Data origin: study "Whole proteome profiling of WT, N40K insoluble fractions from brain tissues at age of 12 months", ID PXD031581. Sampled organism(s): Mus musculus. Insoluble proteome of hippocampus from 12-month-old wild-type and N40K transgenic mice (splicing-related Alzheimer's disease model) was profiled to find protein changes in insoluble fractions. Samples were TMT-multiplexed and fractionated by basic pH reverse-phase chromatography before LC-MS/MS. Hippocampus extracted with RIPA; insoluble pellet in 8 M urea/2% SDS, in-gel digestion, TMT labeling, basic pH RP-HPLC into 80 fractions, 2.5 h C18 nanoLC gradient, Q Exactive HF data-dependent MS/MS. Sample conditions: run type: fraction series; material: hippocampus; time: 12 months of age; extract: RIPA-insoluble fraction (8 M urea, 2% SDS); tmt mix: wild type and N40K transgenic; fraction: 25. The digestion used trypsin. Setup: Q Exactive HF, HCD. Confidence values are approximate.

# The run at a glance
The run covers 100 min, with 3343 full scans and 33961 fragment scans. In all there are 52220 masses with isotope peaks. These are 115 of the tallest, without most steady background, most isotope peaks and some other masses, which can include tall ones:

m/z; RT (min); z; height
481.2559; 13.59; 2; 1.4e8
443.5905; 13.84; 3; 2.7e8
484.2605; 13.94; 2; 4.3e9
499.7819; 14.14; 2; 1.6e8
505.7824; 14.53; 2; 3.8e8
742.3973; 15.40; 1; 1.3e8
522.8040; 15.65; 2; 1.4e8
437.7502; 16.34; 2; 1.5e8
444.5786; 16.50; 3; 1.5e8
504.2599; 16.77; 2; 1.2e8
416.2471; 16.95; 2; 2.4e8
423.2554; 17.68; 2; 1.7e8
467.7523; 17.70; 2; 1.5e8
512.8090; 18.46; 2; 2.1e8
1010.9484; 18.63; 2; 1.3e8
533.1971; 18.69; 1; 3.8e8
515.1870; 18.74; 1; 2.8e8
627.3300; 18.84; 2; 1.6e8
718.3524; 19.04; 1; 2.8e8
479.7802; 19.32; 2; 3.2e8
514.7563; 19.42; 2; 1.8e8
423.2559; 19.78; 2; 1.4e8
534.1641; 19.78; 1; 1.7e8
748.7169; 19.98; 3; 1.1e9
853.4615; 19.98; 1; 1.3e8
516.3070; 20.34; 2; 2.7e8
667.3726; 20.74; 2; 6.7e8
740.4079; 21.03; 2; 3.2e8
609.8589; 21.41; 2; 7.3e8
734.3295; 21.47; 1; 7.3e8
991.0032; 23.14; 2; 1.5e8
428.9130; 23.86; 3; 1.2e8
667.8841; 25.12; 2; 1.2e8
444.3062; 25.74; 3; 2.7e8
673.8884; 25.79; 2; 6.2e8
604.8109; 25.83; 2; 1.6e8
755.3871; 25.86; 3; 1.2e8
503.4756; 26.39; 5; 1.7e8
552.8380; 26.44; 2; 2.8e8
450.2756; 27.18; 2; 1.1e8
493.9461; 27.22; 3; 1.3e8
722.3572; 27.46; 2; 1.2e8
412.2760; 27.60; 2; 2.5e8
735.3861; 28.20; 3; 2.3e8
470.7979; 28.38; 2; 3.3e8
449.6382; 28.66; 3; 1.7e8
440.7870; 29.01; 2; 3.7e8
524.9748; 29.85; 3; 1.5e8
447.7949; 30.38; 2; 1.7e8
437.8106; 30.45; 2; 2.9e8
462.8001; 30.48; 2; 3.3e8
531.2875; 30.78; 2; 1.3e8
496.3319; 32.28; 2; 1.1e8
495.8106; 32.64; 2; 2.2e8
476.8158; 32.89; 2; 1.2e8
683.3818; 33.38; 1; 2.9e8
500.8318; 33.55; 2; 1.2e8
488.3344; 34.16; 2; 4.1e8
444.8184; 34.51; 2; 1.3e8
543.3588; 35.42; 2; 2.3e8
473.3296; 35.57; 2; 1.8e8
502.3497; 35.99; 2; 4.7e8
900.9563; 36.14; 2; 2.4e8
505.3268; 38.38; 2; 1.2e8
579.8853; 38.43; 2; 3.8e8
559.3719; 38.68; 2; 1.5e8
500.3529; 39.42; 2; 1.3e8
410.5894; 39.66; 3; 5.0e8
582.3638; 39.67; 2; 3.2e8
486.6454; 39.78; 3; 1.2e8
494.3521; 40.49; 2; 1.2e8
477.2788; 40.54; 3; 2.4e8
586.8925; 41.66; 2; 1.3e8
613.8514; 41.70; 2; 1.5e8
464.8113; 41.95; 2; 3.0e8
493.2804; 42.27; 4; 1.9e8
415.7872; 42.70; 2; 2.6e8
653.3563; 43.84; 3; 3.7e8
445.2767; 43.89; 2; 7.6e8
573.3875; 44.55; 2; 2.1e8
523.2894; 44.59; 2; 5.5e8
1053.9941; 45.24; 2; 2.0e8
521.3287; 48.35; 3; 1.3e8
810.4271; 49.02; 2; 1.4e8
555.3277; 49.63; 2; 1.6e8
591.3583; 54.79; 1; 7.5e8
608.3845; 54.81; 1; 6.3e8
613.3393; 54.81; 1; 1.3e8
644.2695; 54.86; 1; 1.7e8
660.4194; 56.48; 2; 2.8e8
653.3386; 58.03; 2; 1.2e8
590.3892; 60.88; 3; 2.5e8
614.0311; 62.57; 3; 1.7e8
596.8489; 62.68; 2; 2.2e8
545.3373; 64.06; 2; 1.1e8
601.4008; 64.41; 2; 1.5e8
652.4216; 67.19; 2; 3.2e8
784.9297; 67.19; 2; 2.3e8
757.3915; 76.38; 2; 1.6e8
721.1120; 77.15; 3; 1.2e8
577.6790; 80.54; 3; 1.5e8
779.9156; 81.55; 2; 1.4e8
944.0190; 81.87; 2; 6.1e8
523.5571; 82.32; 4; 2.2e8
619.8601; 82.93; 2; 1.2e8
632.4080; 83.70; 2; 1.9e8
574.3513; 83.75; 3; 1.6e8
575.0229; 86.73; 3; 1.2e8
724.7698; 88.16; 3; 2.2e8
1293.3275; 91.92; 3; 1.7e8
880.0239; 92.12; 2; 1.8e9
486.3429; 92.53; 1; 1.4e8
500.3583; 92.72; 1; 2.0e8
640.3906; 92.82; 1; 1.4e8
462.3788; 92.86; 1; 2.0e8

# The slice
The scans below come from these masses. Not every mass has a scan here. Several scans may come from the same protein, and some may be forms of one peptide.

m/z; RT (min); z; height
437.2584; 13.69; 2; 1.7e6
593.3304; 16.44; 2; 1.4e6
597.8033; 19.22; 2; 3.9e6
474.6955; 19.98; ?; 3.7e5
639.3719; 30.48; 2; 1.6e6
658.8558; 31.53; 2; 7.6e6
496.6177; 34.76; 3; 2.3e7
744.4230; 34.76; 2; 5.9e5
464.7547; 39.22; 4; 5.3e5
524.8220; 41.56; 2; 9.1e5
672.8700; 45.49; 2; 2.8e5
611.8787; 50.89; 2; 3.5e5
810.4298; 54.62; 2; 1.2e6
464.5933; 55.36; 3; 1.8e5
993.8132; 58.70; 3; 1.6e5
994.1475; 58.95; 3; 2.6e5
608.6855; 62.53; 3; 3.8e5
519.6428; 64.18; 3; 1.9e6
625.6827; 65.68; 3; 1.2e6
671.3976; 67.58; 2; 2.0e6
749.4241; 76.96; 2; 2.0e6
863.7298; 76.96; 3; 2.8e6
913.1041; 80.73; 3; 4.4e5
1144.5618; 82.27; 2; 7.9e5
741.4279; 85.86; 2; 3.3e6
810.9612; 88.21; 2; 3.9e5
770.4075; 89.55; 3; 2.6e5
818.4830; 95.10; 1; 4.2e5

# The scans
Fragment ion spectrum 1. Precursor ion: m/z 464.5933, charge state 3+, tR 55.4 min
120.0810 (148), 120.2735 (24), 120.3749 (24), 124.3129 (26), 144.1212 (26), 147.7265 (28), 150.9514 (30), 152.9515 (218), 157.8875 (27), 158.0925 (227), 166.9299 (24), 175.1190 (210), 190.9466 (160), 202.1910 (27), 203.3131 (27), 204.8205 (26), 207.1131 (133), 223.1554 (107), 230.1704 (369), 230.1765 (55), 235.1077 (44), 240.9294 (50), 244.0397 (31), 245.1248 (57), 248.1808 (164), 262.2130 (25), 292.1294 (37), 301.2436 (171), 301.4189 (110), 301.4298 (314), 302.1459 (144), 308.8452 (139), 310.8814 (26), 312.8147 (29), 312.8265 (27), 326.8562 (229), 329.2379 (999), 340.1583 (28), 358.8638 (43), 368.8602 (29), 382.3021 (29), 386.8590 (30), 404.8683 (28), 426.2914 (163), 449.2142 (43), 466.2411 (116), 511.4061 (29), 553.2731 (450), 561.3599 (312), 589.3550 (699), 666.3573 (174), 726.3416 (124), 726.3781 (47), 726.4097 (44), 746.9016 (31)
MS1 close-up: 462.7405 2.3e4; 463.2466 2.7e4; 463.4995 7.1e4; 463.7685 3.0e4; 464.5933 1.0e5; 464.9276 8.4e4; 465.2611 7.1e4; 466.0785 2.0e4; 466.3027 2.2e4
Marked peaks: {"120.08": "imm. F", "158.09": "y1-NH3", "175.12": "y1", "207.11": "internal SF-CO", "230.17": "intact tag", "235.11": "internal SF", "245.12": "y2-NH3", "292.13": "internal SFG", "301.24": "a1", "302.15": "y3-NH3", "329.24": "b1", "426.29": "b2", "449.21": "y4-NH3", "466.24": "y4", "553.27": "y5", "561.36": "a3", "589.36": "b3", "666.36": "y6", "726.41": "b4"}
Peptide call: (tmt)-VPYHISFGSR
Reliability: 99%

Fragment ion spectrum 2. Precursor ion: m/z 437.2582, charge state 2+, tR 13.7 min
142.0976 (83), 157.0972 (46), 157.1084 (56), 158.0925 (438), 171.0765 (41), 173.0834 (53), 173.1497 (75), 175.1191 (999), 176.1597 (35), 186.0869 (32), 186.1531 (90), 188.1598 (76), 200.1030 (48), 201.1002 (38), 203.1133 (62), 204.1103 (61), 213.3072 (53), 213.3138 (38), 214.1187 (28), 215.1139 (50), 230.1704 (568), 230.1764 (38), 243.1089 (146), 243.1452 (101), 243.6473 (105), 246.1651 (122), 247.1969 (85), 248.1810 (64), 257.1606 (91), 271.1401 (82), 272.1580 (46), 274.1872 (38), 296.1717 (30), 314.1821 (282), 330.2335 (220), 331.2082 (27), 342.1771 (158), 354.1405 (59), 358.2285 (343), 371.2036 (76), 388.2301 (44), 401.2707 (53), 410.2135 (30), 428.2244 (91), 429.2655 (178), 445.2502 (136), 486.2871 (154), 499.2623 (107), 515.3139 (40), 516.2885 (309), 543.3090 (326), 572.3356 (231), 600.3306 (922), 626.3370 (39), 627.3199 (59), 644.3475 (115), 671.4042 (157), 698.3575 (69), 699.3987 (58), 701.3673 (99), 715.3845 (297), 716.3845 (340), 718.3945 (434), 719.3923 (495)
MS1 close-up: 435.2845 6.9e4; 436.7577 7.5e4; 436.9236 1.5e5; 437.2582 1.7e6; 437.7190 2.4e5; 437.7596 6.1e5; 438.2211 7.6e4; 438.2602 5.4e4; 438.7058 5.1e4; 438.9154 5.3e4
Marked peaks: {"157.10": "internal GV", "157.11": "y1-H2O", "158.09": "y1-NH3", "175.12": "y1", "186.09": "internal AGG", "214.12": "internal GGV", "230.17": "intact tag", "243.11": "internal AGGG", "257.16": "y2-NH3", "271.14": "internal GGGV", "274.19": "y2", "314.18": "y3-NH3", "330.23": "a1", "331.21": "y3", "358.23": "b1", "371.20": "y4-NH3", "388.23": "y4", "401.27": "a2", "428.22": "y5-NH3", "429.27": "b2", "445.25": "y5", "486.29": "b3", "499.26": "y6-NH3", "515.31": "a4", "516.29": "y6", "543.31": "b4", "572.34": "a5", "600.33": "b5", "671.40": "a6", "699.40": "b6"}
Peptide call: (tmt)-QAGGGVR
Reliability: 99%

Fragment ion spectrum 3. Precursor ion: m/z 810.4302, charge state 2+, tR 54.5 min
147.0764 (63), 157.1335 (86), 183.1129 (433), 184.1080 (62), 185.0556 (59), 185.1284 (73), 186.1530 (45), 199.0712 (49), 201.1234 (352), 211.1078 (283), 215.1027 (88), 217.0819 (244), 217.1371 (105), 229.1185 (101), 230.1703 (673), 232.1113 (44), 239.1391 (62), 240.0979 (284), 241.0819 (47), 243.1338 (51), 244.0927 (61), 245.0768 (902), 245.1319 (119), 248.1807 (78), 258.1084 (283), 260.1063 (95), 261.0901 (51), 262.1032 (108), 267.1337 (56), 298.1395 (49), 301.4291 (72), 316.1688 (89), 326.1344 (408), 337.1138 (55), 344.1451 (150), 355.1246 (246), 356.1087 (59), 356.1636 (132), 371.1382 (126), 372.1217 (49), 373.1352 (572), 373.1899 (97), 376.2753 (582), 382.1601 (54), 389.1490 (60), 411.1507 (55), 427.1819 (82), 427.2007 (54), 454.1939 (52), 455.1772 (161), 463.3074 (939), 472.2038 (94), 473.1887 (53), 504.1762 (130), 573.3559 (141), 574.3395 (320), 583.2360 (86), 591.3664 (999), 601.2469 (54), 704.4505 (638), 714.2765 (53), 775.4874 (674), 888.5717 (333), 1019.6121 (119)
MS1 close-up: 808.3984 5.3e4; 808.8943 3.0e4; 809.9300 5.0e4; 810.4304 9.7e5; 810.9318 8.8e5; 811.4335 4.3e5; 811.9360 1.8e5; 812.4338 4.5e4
Marked peaks: {"157.13": "internal LA-CO", "185.13": "internal LA", "201.12": "a2", "211.11": "b2-H2O", "215.10": "internal VD", "217.08": "internal DE-CO", "217.14": "internal ML-CO", "229.12": "b2", "230.17": "intact tag", "232.11": "internal QM-CO", "240.10": "internal EQ-H2O", "245.08": "internal DE", "245.13": "internal ML", "258.11": "internal EQ", "260.11": "internal QM", "316.17": "internal MLA", "326.13": "b3-H2O", "344.15": "b3", "355.12": "internal DEQ-H2O", "371.14": "internal EQM-H2O", "373.14": "internal DEQ", "373.19": "internal QML", "376.28": "y1", "389.15": "internal EQM", "455.18": "b4-H2O", "463.31": "y2", "472.20": "internal VDEQ", "473.19": "b4", "504.18": "internal DEQM", "573.36": "y3-H2O", "574.34": "y8 2+", "583.24": "b5-H2O", "591.37": "y3", "601.25": "b5", "704.45": "y4", "714.28": "b6-H2O", "775.49": "y5", "888.57": "y6", "1019.61": "y7"}
Peptide call: EVDEQMLAIQSK(tmt)
Reliability: 99%

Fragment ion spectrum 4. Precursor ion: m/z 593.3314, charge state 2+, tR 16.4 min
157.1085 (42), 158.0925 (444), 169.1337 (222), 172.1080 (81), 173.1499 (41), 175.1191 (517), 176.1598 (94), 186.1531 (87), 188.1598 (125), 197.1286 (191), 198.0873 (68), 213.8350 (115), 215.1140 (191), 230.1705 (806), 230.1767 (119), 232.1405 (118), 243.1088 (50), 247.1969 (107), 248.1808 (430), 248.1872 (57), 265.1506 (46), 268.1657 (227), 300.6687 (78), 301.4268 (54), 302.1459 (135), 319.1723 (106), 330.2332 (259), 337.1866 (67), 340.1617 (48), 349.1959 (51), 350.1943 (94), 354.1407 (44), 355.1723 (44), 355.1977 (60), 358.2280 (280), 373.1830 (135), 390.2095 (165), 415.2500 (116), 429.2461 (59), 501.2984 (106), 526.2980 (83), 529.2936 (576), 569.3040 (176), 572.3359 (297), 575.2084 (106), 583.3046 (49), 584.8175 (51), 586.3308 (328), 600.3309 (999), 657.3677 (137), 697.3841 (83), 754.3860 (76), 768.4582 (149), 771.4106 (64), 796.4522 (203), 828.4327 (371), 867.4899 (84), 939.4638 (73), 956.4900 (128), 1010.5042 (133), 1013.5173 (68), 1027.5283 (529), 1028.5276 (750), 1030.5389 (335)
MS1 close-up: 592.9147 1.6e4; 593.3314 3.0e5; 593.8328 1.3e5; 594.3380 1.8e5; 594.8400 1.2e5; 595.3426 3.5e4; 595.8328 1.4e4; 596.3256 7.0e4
Marked peaks: {"157.11": "y1-H2O", "158.09": "y1-NH3", "169.13": "internal PV-CO", "175.12": "y1", "197.13": "internal PV", "215.11": "y2-NH3", "230.17": "intact tag", "232.14": "y2", "243.11": "internal GNA", "268.17": "internal APV", "302.15": "y3-NH3", "319.17": "y3", "330.23": "a1", "340.16": "internal GNAP", "355.20": "internal PVAS", "358.23": "b1", "373.18": "y4-NH3", "390.21": "y4", "415.25": "b2", "501.30": "a3", "529.29": "b3", "569.30": "y6-NH3", "572.34": "a4", "583.30": "b4-NH3", "584.82": "precursor-NH3 2+", "586.33": "y6", "600.33": "b4", "657.37": "y7", "697.38": "b5", "754.39": "y8-NH3", "768.46": "a6", "771.41": "y8", "796.45": "b6", "828.43": "y9", "867.49": "b7"}
Peptide call: (tmt)-QGNAPVASGR
Reliability: 99%

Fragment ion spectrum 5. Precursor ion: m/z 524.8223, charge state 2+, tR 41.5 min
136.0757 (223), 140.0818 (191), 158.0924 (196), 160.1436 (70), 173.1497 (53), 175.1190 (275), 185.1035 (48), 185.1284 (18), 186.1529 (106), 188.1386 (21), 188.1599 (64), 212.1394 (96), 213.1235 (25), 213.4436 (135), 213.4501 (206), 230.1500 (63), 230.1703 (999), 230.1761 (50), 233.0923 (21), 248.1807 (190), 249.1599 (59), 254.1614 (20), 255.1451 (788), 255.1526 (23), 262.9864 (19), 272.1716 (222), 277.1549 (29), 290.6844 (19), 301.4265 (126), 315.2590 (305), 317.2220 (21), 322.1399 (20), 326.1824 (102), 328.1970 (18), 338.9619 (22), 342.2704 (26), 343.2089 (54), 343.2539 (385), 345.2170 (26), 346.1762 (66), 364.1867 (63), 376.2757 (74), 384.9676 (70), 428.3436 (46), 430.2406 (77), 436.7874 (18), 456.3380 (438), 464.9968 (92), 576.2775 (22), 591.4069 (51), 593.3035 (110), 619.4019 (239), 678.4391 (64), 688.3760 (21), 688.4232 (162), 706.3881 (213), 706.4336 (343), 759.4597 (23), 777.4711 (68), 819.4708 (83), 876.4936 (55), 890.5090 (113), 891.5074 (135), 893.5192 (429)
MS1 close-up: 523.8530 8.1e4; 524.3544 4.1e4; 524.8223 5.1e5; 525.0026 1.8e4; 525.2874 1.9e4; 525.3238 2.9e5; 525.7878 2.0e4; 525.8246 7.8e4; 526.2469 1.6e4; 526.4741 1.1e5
Marked peaks: {"136.08": "imm. Y", "158.09": "y1-NH3", "175.12": "y1", "230.17": "intact tag", "249.16": "internal LY-CO", "254.16": "y2-H2O", "255.15": "y2-NH3", "272.17": "y2", "277.15": "internal LY", "315.26": "a1", "322.14": "internal YSA", "326.18": "y3-NH3", "343.21": "y3", "343.25": "b1", "346.18": "internal LYS-H2O", "364.19": "internal LYS", "428.34": "a2", "430.24": "y4", "456.34": "b2", "576.28": "y5-NH3", "591.41": "a3", "593.30": "y5", "619.40": "b3", "678.44": "a4", "688.38": "y6-H2O", "688.42": "b4-H2O", "706.39": "y6", "706.43": "b4", "759.46": "b5-H2O", "777.47": "b5"}
Peptide call: (tmt)-ILYSAPR
Reliability: 99%

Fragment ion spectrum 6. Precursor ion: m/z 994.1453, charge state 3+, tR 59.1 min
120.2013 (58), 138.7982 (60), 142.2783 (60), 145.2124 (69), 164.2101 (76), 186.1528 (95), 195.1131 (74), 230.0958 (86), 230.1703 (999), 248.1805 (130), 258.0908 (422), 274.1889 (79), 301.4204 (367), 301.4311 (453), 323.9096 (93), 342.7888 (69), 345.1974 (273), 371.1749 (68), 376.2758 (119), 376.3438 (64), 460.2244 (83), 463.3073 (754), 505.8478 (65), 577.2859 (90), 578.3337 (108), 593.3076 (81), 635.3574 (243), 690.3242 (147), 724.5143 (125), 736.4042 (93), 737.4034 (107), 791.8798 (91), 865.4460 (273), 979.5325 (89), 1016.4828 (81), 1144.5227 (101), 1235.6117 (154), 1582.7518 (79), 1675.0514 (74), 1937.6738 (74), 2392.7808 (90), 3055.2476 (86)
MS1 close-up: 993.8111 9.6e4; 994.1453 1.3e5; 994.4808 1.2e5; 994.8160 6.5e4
Marked peaks: {"230.17": "intact tag", "345.20": "b1", "371.17": "internal PC(cam)I", "376.28": "y1", "463.31": "y2", "578.33": "y3", "635.36": "y4", "690.32": "b5", "736.40": "y5", "737.40": "y5 iso1", "865.45": "y6", "1144.52": "b8-NH3", "1235.61": "y9"}
Peptide call: (tmt)-DSSGNWREPPPEYPC(cam)IETGDSK(tmt) selected as M+1
Reliability: 90%

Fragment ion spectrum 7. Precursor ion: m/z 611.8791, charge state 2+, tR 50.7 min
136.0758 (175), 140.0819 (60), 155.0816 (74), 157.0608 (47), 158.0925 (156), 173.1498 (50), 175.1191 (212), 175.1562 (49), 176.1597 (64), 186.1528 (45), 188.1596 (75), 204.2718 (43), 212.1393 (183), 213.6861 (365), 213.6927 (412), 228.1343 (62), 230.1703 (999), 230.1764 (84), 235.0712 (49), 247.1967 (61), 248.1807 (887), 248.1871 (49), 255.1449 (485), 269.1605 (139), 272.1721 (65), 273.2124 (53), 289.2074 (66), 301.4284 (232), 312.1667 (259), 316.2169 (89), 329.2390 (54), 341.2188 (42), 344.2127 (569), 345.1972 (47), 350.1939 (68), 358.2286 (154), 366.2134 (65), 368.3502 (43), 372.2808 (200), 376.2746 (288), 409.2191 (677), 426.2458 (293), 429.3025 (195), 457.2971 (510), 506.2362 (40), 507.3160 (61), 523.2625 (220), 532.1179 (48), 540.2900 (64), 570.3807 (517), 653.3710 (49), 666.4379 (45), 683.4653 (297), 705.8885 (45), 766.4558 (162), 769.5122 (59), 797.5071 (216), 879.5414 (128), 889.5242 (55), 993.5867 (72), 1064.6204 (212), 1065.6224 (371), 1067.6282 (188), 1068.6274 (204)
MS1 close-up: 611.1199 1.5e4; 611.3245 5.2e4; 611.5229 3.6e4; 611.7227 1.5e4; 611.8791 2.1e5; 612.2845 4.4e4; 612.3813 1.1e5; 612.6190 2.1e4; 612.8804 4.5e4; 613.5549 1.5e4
Marked peaks: {"155.08": "internal PG", "158.09": "y1-NH3", "175.12": "y1", "228.13": "internal LN", "230.17": "intact tag", "255.14": "y2-NH3", "272.17": "y2", "312.17": "y3-NH3", "316.22": "a1", "341.22": "internal LLN", "344.21": "b1", "409.22": "y4-NH3", "426.25": "y4", "429.30": "a2", "457.30": "b2", "523.26": "y5-NH3", "540.29": "y5", "570.38": "b3", "653.37": "y6", "666.44": "b4-NH3", "683.47": "b4", "766.46": "y7", "769.51": "a5", "797.51": "b5", "879.54": "y8"}
Peptide call: (tmt)-NILLNPGPR
Reliability: 99%

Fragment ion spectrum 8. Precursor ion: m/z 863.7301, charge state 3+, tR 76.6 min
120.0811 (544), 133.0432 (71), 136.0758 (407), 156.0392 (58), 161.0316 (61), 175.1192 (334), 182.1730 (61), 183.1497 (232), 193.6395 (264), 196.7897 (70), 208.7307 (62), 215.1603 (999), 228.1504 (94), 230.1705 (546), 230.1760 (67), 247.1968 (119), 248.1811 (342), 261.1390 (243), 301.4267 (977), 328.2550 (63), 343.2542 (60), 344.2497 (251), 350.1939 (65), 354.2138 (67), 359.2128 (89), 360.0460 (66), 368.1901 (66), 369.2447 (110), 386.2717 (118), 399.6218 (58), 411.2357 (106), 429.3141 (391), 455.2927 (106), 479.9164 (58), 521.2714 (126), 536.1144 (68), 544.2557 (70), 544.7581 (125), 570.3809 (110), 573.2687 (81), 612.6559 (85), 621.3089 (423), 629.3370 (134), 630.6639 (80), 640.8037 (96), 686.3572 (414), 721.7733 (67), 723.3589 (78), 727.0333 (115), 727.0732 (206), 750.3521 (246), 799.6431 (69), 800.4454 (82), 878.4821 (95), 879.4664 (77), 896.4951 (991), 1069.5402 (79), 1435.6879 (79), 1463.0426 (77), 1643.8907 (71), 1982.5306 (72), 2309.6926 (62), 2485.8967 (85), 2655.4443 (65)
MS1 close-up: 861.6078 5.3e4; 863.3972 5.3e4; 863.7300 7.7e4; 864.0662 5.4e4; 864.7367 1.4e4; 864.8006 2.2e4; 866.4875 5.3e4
Marked peaks: -
Peptide call: unknown

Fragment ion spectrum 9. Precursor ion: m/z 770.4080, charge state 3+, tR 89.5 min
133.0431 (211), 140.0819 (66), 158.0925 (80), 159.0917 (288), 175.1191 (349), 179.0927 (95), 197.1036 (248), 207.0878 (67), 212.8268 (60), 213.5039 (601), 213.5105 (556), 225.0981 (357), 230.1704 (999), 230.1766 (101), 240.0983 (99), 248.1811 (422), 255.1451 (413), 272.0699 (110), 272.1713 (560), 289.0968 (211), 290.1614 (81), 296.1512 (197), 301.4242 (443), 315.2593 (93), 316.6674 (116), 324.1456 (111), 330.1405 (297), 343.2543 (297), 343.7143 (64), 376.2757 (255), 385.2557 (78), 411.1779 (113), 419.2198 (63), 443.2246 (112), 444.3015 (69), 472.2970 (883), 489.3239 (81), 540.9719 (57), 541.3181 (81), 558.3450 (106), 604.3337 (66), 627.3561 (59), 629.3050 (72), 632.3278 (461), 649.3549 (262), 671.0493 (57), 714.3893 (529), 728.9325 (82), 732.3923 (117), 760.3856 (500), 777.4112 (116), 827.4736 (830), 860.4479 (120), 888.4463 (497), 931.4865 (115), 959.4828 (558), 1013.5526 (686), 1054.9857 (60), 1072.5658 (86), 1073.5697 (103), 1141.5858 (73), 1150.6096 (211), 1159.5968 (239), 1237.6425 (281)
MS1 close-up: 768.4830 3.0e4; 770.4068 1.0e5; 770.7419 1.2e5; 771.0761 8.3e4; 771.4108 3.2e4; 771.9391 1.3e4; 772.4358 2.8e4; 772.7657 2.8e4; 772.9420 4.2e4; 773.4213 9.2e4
Marked peaks: {"133.04": "imm. C(cam)", "158.09": "y1-NH3", "159.09": "imm. W", "175.12": "y1", "197.10": "internal SH-CO", "207.09": "internal SH-H2O", "225.10": "internal SH", "230.17": "intact tag", "255.15": "y2-NH3", "272.17": "y2", "289.10": "internal C(cam)Q", "296.15": "internal HW-CO", "315.26": "a1", "324.15": "internal HW", "330.14": "internal SNQ", "343.25": "b1", "385.26": "y3", "411.18": "internal SHW", "443.22": "internal LSNQ", "444.30": "a2", "472.30": "b2", "604.33": "a3", "627.36": "y5", "632.33": "b3", "714.39": "y6", "732.39": "a4", "760.39": "b4", "827.47": "y7", "860.45": "a5", "888.45": "b5", "931.49": "a6", "959.48": "b6", "1013.55": "y8", "1072.57": "b7", "1073.57": "b7 iso1", "1141.59": "b8-H2O", "1150.61": "y9", "1159.60": "b8", "1237.64": "y10"}
Peptide call: (tmt)-LEC(cam)QQALSHWLSNQIPR
Reliability: 99%

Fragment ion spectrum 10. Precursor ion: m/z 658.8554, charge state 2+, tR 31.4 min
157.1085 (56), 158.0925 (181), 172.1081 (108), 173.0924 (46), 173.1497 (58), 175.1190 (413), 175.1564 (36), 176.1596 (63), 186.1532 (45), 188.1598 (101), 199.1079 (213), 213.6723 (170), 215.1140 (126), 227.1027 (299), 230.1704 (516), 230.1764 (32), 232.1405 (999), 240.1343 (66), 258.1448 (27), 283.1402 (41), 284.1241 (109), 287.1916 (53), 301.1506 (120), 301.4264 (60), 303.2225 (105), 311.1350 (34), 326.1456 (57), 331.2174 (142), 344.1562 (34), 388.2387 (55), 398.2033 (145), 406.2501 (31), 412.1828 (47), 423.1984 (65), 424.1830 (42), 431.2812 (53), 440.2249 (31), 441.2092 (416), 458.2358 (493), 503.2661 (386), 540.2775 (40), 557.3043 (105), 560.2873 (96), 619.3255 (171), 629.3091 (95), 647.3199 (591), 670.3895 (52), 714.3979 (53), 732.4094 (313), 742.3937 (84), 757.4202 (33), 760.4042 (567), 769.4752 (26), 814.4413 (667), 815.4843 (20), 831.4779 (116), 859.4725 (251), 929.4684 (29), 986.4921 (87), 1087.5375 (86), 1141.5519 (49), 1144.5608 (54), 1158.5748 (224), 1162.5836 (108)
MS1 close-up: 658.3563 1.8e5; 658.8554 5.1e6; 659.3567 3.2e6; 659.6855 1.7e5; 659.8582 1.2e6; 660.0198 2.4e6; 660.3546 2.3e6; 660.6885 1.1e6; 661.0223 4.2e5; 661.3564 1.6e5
Marked peaks: {"157.11": "y1-H2O", "158.09": "y1-NH3", "175.12": "y1", "199.11": "internal PE-CO", "215.11": "y2-NH3", "227.10": "internal PE", "230.17": "intact tag", "232.14": "y2", "240.13": "internal GSL-H2O", "258.14": "internal GSL", "284.12": "internal PEG", "303.22": "a1", "331.22": "b1", "344.16": "y3-NH3", "388.24": "b2", "440.22": "y4-H2O", "441.21": "y4-NH3", "458.24": "y4", "503.27": "b3", "540.28": "y5-NH3", "557.30": "y5", "560.29": "b4", "619.33": "a5", "629.31": "b5-H2O", "647.32": "b5", "670.39": "y6", "732.41": "a6", "742.39": "b6-H2O", "757.42": "y7", "760.40": "b6", "814.44": "y8", "831.48": "a7", "859.47": "b7", "929.47": "y9", "986.49": "y10"}
Peptide call: (tmt)-TGN(deam)GSLVPEGR
Reliability: 99%

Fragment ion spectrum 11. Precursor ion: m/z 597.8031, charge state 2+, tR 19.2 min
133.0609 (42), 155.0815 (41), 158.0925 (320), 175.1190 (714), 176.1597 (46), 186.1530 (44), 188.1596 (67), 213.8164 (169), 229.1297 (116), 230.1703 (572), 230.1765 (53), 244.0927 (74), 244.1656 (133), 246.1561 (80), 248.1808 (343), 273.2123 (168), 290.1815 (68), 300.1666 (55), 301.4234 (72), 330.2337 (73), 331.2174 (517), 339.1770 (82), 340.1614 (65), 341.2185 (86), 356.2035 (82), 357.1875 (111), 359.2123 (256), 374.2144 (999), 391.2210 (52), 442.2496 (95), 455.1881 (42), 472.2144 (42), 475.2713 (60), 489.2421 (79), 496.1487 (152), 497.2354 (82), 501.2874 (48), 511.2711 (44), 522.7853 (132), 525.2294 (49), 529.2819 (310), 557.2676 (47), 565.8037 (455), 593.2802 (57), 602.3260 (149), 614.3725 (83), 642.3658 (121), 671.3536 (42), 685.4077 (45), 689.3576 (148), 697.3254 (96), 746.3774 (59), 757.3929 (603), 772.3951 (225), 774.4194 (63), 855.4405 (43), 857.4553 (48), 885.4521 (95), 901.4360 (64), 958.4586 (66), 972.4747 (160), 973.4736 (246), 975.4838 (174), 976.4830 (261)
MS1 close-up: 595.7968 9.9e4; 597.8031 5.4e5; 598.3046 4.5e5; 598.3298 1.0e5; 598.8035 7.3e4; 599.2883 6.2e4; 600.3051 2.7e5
Marked peaks: {"158.09": "y1-NH3", "175.12": "y1", "229.13": "y2-NH3", "230.17": "intact tag", "246.16": "y2", "331.22": "a1", "356.20": "y3-H2O", "357.19": "y3-NH3", "359.21": "b1", "374.21": "y3", "442.25": "b2-CH4SO", "472.21": "y4-NH3", "489.24": "y4", "529.28": "b3-CH4SO", "565.80": "precursor-CH4SO 2+", "593.28": "b3", "602.33": "y5", "642.37": "b4-CH4SO", "671.35": "y6-H2O", "689.36": "y6", "757.39": "b5-CH4SO", "772.40": "y7-CH4SO", "885.45": "b6-CH4SO"}
Peptide call: (tmt)-EM(ox)SIDQAR
Reliability: 99%

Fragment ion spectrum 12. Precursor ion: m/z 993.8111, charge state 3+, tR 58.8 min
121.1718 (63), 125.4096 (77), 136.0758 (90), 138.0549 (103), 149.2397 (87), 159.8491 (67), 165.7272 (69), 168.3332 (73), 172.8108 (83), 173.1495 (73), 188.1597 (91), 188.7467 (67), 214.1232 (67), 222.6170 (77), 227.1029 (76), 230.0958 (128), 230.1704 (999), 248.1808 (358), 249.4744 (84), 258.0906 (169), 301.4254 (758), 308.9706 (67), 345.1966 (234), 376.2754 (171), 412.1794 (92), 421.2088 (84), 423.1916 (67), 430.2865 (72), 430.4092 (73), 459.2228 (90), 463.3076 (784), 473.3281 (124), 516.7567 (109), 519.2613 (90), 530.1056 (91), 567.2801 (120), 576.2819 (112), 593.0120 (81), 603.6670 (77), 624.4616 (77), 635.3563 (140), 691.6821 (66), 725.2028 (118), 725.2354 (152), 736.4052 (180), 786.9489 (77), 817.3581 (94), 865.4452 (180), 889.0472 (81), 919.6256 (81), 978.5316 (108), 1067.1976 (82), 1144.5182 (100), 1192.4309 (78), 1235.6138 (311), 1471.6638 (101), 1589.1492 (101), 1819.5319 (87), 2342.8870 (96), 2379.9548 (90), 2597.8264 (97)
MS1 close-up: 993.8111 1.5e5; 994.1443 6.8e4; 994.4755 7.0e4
Marked peaks: {"136.08": "imm. Y", "230.17": "intact tag", "345.20": "b1", "376.28": "y1", "421.21": "internal EPPP", "463.31": "y2", "516.76": "b7 2+", "519.26": "b3", "576.28": "b4", "635.36": "y4", "736.41": "y5", "865.45": "y6", "978.53": "y7", "1144.52": "b8-NH3", "1235.61": "y9"}
Peptide call: (tmt)-DSSGNWREPPPEYPC(cam)IETGDSK(tmt)
Reliability: 99%

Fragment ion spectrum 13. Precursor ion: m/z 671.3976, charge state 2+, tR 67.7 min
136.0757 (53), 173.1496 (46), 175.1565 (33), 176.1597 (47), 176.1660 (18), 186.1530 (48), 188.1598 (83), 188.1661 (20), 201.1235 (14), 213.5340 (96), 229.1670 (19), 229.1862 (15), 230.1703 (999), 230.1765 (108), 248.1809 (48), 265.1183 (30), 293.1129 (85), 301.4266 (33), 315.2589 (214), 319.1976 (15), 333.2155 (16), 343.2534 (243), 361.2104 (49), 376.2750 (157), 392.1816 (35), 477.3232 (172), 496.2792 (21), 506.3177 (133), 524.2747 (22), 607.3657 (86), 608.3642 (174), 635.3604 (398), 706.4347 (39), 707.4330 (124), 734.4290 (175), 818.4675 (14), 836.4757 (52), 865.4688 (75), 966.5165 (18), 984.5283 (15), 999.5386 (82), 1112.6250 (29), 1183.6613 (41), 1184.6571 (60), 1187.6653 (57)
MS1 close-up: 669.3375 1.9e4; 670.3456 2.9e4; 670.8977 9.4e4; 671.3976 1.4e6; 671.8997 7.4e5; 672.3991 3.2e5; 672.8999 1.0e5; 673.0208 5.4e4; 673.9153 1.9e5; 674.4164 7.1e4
Marked peaks: {"136.08": "imm. Y", "230.17": "intact tag", "265.12": "internal YE-CO", "293.11": "internal YE", "315.26": "a1", "343.25": "b1", "376.28": "y1", "392.18": "internal YEV", "477.32": "y2", "506.32": "b2", "607.37": "a3", "608.36": "y3", "635.36": "b3", "706.43": "a4", "707.43": "y4", "734.43": "b4", "818.47": "y5-H2O", "836.48": "y5", "865.47": "b5", "966.52": "b6", "999.54": "y6"}
Peptide call: (tmt)-LYEVMTK(tmt)
Reliability: 99%

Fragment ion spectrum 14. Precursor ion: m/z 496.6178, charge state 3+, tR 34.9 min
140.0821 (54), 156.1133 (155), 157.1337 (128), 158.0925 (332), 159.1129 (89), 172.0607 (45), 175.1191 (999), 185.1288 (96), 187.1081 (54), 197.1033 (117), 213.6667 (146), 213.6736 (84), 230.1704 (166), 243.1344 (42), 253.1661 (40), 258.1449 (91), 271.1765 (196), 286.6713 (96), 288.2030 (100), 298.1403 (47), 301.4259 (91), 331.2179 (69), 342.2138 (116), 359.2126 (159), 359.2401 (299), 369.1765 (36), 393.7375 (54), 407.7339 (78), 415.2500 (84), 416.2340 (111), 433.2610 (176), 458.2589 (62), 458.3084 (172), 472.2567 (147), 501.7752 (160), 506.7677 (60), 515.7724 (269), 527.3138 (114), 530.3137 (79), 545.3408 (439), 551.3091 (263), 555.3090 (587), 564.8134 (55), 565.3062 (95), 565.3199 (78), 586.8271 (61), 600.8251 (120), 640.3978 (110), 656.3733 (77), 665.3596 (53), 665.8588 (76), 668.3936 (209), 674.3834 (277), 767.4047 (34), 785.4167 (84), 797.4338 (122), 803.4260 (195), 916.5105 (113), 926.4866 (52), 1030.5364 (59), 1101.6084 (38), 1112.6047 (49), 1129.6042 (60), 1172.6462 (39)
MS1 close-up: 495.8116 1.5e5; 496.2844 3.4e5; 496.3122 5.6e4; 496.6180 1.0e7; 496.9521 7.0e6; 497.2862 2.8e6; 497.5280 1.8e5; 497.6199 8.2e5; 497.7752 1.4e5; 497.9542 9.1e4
Marked peaks: {"157.13": "internal AL-CO", "158.09": "y1-NH3", "159.11": "internal SV-CO", "175.12": "y1", "185.13": "internal AL", "187.11": "internal SV", "230.17": "intact tag", "243.13": "internal LE", "258.14": "internal SVA", "271.18": "y2-NH3", "286.67": "b3 2+", "288.20": "y2", "331.22": "a1", "342.21": "y3-NH3", "359.21": "b1", "359.24": "y3", "407.73": "b5 2+", "416.23": "b2", "458.31": "y4", "472.26": "b6 2+", "506.77": "b7-H2O 2+", "515.77": "b7 2+", "545.34": "y5", "555.31": "b3-NH3", "565.31": "b8 2+", "565.32": "y10 2+", "600.83": "b9 2+", "656.37": "y6-H2O", "668.39": "b4-NH3", "674.38": "y6", "785.42": "y7-H2O", "797.43": "b5-NH3", "803.43": "y7", "916.51": "y8", "926.49": "b6-NH3", "1030.54": "b7", "1101.61": "a8", "1112.60": "y10-NH3", "1129.60": "b8"}
Peptide call: (tmt)-EGRLEESVALR
Reliability: 99%

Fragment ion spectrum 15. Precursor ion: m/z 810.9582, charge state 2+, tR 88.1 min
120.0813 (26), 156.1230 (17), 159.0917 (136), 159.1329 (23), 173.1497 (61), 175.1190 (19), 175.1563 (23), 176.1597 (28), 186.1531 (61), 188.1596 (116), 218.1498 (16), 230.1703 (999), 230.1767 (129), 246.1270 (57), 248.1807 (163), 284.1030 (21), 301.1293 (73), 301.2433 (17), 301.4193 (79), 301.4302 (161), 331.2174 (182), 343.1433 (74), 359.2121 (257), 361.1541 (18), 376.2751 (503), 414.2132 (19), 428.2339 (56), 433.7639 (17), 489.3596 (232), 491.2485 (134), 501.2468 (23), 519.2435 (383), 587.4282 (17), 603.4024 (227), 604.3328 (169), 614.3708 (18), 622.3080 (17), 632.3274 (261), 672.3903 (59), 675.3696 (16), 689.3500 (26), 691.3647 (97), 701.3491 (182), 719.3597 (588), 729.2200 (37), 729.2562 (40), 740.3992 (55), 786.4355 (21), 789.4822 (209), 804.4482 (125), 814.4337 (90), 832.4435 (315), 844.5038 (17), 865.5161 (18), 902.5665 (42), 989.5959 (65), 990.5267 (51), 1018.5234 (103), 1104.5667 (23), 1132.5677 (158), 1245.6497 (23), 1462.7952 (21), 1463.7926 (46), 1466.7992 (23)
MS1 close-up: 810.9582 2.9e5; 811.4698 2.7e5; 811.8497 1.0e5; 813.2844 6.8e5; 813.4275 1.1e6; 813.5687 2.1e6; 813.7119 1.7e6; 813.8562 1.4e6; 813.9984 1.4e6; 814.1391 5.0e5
Marked peaks: {"159.09": "imm. W", "230.17": "intact tag", "301.13": "internal WN", "331.22": "a1", "343.14": "internal C(cam)LS-H2O", "359.21": "b1", "361.15": "internal C(cam)LS", "376.28": "y1", "414.21": "internal IWN", "489.36": "y2", "491.25": "a2", "501.25": "internal SIWN", "519.24": "b2", "603.40": "y3", "604.33": "a3", "632.33": "b3", "691.36": "a4", "701.35": "b4-H2O", "719.36": "b4", "789.48": "y4", "804.45": "a5", "814.43": "b5-H2O", "832.44": "b5", "902.57": "y5", "989.60": "y6", "990.53": "a6", "1018.52": "b6", "1104.57": "a7", "1132.57": "b7", "1245.65": "b8"}
Peptide call: (tmt)-EC(cam)LSIWNIK(tmt)
Reliability: 90%

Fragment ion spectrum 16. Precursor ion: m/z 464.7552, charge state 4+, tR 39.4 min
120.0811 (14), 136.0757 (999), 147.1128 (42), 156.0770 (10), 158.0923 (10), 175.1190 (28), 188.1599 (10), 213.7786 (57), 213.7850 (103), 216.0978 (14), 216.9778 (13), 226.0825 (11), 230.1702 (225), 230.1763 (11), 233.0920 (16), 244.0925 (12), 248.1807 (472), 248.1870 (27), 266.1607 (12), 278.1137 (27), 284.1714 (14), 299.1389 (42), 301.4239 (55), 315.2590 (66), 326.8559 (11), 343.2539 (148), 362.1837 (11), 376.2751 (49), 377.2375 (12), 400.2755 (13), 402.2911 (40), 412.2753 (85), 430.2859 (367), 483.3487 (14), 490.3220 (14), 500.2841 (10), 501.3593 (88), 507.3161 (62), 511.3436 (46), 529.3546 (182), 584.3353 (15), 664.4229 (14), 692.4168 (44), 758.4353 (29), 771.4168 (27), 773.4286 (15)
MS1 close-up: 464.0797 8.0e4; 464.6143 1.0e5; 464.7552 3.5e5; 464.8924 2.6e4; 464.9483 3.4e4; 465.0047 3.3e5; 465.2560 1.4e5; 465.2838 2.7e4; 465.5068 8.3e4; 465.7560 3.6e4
Marked peaks: {"136.08": "imm. Y", "216.10": "internal NE-CO", "226.08": "internal NE-H2O", "230.17": "intact tag", "244.09": "internal NE", "278.11": "internal YN", "315.26": "a1", "343.25": "b1", "376.28": "y1", "402.29": "a2", "412.28": "b2-H2O", "430.29": "b2", "501.36": "a3", "511.34": "b3-H2O", "529.35": "b3", "664.42": "a4", "692.42": "b4", "758.44": "y5"}
Peptide call: (tmt)-ISVYYNEASSHK(tmt)
Reliability: 99%

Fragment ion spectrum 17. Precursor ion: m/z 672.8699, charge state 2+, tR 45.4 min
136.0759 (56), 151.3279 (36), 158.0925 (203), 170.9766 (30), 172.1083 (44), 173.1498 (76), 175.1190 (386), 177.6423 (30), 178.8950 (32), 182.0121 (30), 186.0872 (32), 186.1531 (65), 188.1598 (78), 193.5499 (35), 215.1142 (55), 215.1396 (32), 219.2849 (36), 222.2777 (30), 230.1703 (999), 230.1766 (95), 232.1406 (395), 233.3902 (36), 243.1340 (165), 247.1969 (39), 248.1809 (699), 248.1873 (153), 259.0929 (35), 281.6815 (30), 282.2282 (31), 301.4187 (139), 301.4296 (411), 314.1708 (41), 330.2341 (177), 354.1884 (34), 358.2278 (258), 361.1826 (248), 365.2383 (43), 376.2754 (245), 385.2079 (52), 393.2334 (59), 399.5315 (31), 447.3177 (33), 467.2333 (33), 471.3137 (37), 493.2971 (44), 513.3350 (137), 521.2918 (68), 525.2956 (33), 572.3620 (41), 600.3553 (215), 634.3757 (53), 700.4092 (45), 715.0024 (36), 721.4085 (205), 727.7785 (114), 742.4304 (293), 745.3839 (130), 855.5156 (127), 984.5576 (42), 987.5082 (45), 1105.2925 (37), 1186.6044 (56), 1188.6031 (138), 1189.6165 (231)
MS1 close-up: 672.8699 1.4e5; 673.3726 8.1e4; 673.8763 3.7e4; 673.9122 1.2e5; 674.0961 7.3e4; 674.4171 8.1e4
Marked peaks: {"158.09": "y1-NH3", "175.12": "y1", "215.11": "y2-NH3", "230.17": "intact tag", "232.14": "y2", "314.17": "internal LEA", "330.23": "a1", "358.23": "b1", "361.18": "y3", "385.21": "internal LEAA", "471.31": "b2", "572.36": "a3", "600.36": "b3", "742.43": "b5", "745.38": "y7", "855.52": "b6", "984.56": "b7", "987.51": "y9"}
Peptide call: (tmt)-QLEAALEEGR
Reliability: 99%

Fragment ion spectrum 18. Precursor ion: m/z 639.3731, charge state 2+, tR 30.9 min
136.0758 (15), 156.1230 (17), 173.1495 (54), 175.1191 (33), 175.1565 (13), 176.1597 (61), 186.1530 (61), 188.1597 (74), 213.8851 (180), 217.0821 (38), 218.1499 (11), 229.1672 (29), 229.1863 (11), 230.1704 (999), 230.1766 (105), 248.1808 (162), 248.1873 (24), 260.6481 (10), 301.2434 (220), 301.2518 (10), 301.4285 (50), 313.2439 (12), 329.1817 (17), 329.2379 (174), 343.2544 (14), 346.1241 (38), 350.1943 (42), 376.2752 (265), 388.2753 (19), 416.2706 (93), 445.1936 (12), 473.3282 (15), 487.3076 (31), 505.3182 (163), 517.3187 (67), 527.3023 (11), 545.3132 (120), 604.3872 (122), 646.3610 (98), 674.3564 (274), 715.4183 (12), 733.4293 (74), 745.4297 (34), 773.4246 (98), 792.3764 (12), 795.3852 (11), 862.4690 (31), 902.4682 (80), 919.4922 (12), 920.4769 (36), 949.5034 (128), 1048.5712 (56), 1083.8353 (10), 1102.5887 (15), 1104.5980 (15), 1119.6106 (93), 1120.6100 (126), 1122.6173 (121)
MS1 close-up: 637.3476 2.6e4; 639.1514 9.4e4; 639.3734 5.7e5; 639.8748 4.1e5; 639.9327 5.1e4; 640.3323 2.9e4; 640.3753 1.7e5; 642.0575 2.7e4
Marked peaks: {"217.08": "internal SE", "230.17": "intact tag", "301.24": "a1", "329.24": "b1", "346.12": "internal SEE", "376.28": "y1", "388.28": "a2", "416.27": "b2", "445.19": "internal SEEV", "487.31": "y2-H2O", "505.32": "y2", "517.32": "a3", "527.30": "b3-H2O", "545.31": "b3", "604.39": "y3", "646.36": "a4", "674.36": "b4", "715.42": "y4-H2O", "733.43": "y4", "745.43": "a5", "773.42": "b5", "862.47": "y5", "902.47": "b6", "949.50": "y6"}
Peptide call: (tmt)-VSEEVEK(tmt)
Reliability: 99%

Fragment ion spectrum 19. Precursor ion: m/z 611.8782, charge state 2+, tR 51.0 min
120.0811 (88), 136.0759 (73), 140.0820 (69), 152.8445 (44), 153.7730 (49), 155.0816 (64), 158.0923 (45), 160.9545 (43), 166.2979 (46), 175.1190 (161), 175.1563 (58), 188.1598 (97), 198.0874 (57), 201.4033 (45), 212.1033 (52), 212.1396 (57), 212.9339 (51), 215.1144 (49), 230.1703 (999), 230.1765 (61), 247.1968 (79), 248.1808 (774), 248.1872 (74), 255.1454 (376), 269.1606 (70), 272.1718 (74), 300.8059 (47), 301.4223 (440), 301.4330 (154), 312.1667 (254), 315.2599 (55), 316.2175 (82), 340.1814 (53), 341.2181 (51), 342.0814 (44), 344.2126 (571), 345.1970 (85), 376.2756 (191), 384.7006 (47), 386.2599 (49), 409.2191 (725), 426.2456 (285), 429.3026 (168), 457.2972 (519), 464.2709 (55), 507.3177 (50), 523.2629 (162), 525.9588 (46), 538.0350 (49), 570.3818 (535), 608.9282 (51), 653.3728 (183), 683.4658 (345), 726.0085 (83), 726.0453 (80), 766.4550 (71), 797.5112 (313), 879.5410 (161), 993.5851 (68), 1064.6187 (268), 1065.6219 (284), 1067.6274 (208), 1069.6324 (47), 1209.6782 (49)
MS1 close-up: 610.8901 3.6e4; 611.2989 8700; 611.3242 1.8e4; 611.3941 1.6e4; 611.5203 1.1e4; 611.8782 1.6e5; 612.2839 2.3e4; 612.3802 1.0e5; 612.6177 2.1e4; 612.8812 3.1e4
The same precursor as scan 7 and at about the same time. Recurring here: that scan's b4, b5, y1, y2, y4, y6, y7 and y8.
Marked peaks: {"155.08": "internal PG", "158.09": "y1-NH3", "175.12": "y1", "212.10": "internal NP", "230.17": "intact tag", "255.15": "y2-NH3", "272.17": "y2", "312.17": "y3-NH3", "316.22": "a1", "341.22": "internal LLN", "344.21": "b1", "409.22": "y4-NH3", "426.25": "y4", "429.30": "a2", "457.30": "b2", "523.26": "y5-NH3", "570.38": "b3", "653.37": "y6", "683.47": "b4", "766.46": "y7", "797.51": "b5", "879.54": "y8"}
Peptide call: (tmt)-NILLNPGPR
Reliability: 99%

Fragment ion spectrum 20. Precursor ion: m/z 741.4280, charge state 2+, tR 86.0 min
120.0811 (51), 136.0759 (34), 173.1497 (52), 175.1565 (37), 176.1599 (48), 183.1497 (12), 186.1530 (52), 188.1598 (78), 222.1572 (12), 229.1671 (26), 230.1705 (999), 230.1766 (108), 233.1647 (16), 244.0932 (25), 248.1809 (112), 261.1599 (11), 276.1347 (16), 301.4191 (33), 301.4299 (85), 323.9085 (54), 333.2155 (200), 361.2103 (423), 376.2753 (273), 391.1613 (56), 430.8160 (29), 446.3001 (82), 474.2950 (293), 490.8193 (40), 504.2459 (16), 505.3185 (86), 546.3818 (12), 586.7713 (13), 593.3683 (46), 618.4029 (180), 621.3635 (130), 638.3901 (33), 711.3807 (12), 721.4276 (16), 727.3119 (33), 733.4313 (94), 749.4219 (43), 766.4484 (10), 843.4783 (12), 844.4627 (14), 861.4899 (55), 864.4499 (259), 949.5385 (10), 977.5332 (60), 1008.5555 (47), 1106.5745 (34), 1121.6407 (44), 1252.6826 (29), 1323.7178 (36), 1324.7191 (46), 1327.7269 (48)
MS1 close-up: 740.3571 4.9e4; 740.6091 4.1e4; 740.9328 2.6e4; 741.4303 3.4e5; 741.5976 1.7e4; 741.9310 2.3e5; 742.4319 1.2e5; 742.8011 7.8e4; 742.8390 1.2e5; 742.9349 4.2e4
Marked peaks: {"120.08": "imm. F", "230.17": "intact tag", "233.16": "internal LF-CO", "244.09": "internal QD", "261.16": "internal LF", "276.13": "internal FQ", "333.22": "a1", "361.21": "b1", "376.28": "y1", "391.16": "internal FQD", "446.30": "a2", "474.30": "b2", "504.25": "internal LFQD", "505.32": "y2", "593.37": "a3", "618.40": "y3", "621.36": "b3", "721.43": "a4", "733.43": "y4", "749.42": "b4", "843.48": "y5-H2O", "844.46": "y5-NH3", "861.49": "y5", "864.45": "b5", "949.54": "a6", "977.53": "b6", "1008.56": "y6", "1106.57": "b7", "1121.64": "y7"}
Peptide call: (tmt)-MLFQDLEK(tmt)
Reliability: 99%

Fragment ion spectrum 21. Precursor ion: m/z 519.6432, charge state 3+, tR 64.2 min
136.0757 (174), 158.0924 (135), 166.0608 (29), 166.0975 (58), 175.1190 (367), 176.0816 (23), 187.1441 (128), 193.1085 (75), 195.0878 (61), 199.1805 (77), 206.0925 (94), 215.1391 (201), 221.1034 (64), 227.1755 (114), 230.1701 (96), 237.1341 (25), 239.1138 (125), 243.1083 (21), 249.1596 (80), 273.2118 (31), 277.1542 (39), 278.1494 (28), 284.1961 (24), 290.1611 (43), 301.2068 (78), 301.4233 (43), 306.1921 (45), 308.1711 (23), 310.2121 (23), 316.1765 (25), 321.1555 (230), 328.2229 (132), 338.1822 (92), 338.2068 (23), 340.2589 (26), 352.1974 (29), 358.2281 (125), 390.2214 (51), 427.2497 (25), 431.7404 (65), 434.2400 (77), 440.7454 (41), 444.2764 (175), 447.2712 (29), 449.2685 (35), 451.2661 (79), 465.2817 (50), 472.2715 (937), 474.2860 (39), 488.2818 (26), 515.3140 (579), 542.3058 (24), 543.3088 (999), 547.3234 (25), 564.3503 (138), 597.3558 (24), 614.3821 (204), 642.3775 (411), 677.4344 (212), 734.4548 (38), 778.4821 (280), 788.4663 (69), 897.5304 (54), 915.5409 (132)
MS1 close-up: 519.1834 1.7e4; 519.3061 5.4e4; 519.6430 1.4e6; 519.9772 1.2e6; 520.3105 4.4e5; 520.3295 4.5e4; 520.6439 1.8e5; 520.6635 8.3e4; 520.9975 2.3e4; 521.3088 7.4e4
Marked peaks: {"136.08": "imm. Y", "158.09": "y1-NH3", "175.12": "y1", "187.14": "internal TL-CO", "199.18": "internal LL-CO", "215.14": "internal TL", "221.10": "internal HT-H2O", "227.18": "internal LL", "230.17": "intact tag", "237.13": "internal VH", "239.11": "internal HT", "243.11": "internal GNA", "249.16": "internal LY-CO", "273.21": "a1", "277.15": "internal LY", "301.21": "b1", "308.17": "internal AVH", "310.21": "internal TLL-H2O", "321.16": "y2-NH3", "328.22": "internal TLL", "338.18": "y2", "340.26": "internal LLL", "352.20": "internal HTL", "358.23": "b2", "390.22": "b6 2+", "431.74": "b7-H2O 2+", "434.24": "y3-NH3", "440.75": "b7 2+", "444.28": "a3", "449.27": "y7-H2O 2+", "451.27": "y3", "465.28": "internal HTLL", "472.27": "b3", "488.28": "b8-H2O 2+", "515.31": "a4", "543.31": "b4", "547.32": "y4-NH3", "564.35": "y4", "614.38": "a5", "642.38": "b5", "677.43": "y5", "778.48": "y6", "897.53": "y7-H2O", "915.54": "y7"}
Peptide call: (tmt)-AGNAVHTLLLYR
Reliability: 99%

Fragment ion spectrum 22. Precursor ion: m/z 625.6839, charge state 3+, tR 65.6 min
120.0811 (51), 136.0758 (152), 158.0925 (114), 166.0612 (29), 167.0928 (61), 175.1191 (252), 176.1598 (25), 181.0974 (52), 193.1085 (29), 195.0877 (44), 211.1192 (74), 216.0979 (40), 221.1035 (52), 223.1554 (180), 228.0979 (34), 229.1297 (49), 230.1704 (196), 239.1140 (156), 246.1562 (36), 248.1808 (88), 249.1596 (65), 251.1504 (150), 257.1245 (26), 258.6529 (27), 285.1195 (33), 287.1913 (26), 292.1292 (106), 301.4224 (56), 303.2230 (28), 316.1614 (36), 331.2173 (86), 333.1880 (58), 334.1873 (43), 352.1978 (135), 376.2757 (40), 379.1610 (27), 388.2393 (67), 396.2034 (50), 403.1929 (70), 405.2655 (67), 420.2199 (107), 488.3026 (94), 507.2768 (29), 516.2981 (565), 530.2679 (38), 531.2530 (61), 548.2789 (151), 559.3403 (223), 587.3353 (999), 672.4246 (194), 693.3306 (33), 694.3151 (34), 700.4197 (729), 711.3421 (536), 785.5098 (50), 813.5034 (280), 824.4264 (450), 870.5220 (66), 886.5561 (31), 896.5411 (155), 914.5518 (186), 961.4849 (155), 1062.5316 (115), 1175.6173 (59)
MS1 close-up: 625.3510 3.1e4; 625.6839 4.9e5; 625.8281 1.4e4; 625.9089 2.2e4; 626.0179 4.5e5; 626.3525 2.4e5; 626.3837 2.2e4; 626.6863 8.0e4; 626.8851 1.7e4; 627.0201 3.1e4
Marked peaks: {"136.08": "imm. Y", "158.09": "y1-NH3", "175.12": "y1", "211.12": "internal TH-CO", "216.10": "internal QS", "221.10": "internal TH-H2O", "223.16": "internal HL-CO", "229.13": "y2-NH3", "230.17": "intact tag", "239.11": "internal TH", "246.16": "y2", "251.15": "internal HL", "257.12": "internal GQA", "292.13": "internal YQ", "303.22": "a1", "316.16": "y3-NH3", "331.22": "b1", "333.19": "y3", "334.19": "internal LTH-H2O", "352.20": "internal LTH", "379.16": "internal YQS", "388.24": "b2", "403.19": "y4-NH3", "420.22": "y4", "488.30": "a3", "516.30": "b3", "530.27": "y5-H2O", "531.25": "y5-NH3", "548.28": "y5", "559.34": "a4", "587.34": "b4", "672.42": "a5", "693.33": "y6-H2O", "694.32": "y6-NH3", "700.42": "b5", "711.34": "y6", "785.51": "a6", "813.50": "b6", "824.43": "y7", "886.56": "a7", "896.54": "b7-H2O", "914.55": "b7", "961.48": "y8", "1062.53": "y9", "1175.62": "y10"}
Peptide call: (tmt)-TGQALLTHLYQSSAR
Reliability: 99%

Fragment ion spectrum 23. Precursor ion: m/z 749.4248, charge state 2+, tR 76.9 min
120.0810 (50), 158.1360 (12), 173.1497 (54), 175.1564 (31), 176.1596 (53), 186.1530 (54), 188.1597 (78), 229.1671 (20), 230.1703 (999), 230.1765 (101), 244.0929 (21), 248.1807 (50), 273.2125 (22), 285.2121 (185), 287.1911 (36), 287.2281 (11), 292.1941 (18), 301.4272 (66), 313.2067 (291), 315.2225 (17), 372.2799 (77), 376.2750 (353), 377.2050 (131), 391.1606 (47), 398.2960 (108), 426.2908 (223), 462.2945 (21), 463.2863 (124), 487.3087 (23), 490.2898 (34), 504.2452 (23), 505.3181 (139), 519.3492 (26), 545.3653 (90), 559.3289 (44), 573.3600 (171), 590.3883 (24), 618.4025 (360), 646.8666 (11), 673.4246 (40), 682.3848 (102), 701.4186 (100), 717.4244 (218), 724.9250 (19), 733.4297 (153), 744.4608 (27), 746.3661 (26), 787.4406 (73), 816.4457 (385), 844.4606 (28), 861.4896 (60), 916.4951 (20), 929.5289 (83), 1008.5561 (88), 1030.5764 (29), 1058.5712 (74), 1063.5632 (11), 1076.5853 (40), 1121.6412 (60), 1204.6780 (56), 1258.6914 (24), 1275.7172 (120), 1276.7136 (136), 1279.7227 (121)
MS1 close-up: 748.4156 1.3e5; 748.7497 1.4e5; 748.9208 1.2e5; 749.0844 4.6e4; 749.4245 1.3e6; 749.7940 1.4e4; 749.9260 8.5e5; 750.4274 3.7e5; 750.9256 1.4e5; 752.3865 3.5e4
Relative to scan 20, the neutral mass is about 15.99 Da heavier. The peaks in common include that scan's y1, y2, y3, y4, y5, y6 and y7. Shifted by that mass: scan 20's b1 to 377.21, b2 to 490.29.
Marked peaks: {"120.08": "imm. F", "230.17": "intact tag", "376.28": "y1", "377.21": "b1", "391.16": "internal FQD", "426.29": "b2-CH4SO", "462.29": "a2", "487.31": "y2-H2O", "490.29": "b2", "504.25": "internal LFQD", "505.32": "y2", "573.36": "b3-CH4SO", "618.40": "y3", "701.42": "b4-CH4SO", "717.42": "precursor-CH4SO 2+", "733.43": "y4", "816.45": "b5-CH4SO", "844.46": "y5-NH3", "861.49": "y5", "929.53": "b6-CH4SO", "1008.56": "y6", "1058.57": "b7-CH4SO", "1121.64": "y7"}
Peptide call: (tmt)-M(ox)LFQDLEK(tmt)
Reliability: 99%

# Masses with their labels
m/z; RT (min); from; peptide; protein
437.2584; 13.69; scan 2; (tmt)-QAGGGVR; Slc12a2
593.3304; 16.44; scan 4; (tmt)-QGNAPVASGR; Dnajc14
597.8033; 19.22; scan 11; (tmt)-EM(ox)SIDQAR; Slc12a2
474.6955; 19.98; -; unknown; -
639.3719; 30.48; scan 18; (tmt)-VSEEVEK(tmt); Odf2l (or a close relative)
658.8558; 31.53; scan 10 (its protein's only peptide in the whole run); (tmt)-TGN(deam)GSLVPEGR; Camk2g (rests on one peptide)
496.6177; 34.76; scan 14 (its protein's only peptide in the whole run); (tmt)-EGRLEESVALR; Ppp3ca (rests on one peptide)
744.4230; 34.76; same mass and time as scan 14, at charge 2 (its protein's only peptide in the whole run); (tmt)-EGRLEESVALR; Ppp3ca (rests on one peptide)
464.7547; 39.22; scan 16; (tmt)-ISVYYNEASSHK(tmt); Tubb3
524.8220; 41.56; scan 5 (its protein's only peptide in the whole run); (tmt)-ILYSAPR; Cldn3 (rests on one peptide)
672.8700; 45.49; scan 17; (tmt)-QLEAALEEGR; Odf2l
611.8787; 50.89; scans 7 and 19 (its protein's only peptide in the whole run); (tmt)-NILLNPGPR; Kcnt2 (rests on one peptide)
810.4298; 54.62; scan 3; EVDEQMLAIQSK(tmt); Tubb3
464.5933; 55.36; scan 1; (tmt)-VPYHISFGSR; Dnajc14
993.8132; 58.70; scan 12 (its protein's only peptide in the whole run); (tmt)-DSSGNWREPPPEYPC(cam)IETGDSK(tmt); Ntaq1 (rests on one peptide)
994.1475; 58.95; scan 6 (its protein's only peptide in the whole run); (tmt)-DSSGNWREPPPEYPC(cam)IETGDSK(tmt) selected as M+1; Ntaq1 (rests on one peptide)
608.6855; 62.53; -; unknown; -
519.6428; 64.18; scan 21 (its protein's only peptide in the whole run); (tmt)-AGNAVHTLLLYR; Cpt1c (rests on one peptide)
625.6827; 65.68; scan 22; (tmt)-TGQALLTHLYQSSAR; Elavl3
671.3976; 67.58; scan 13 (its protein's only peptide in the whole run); (tmt)-LYEVMTK(tmt); Amph (rests on one peptide)
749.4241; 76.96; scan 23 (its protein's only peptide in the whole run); (tmt)-M(ox)LFQDLEK(tmt); Gria1 (rests on one peptide)
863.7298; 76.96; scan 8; unknown; -
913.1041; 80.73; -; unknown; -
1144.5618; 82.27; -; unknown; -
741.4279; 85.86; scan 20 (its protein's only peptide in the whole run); (tmt)-MLFQDLEK(tmt); Gria1 (rests on one peptide)
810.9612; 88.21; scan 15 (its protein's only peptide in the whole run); (tmt)-EC(cam)LSIWNIK(tmt); Nol11 (rests on one peptide)
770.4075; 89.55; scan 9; (tmt)-LEC(cam)QQALSHWLSNQIPR; Arhgap23
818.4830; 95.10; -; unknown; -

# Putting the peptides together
- Scans 1 and 4: 2 peptides of DnaJ homolog subfamily C member 14 (Dnajc14, Q921R4). These scans cover residues 412-421 and 616-625 of its 703 residues.
- Scans 2 and 11: 2 peptides of Solute carrier family 12 member 2 (Slc12a2, P55012). These scans cover residues 48-54 and 827-834 of its 1205 residues.
- Scans 3 and 16: 2 peptides of Tubulin beta-3 chain (Tubb3, Q9ERD7). These scans cover residues 47-58 and 325-336 of its 450 residues.
- Scans 17 and 18: 2 peptides of Protein BCAP (Odf2l, Q9D478). These scans cover residues 547-556 and 559-565 of its 642 residues. 1 of the peptides could also come from a close relative.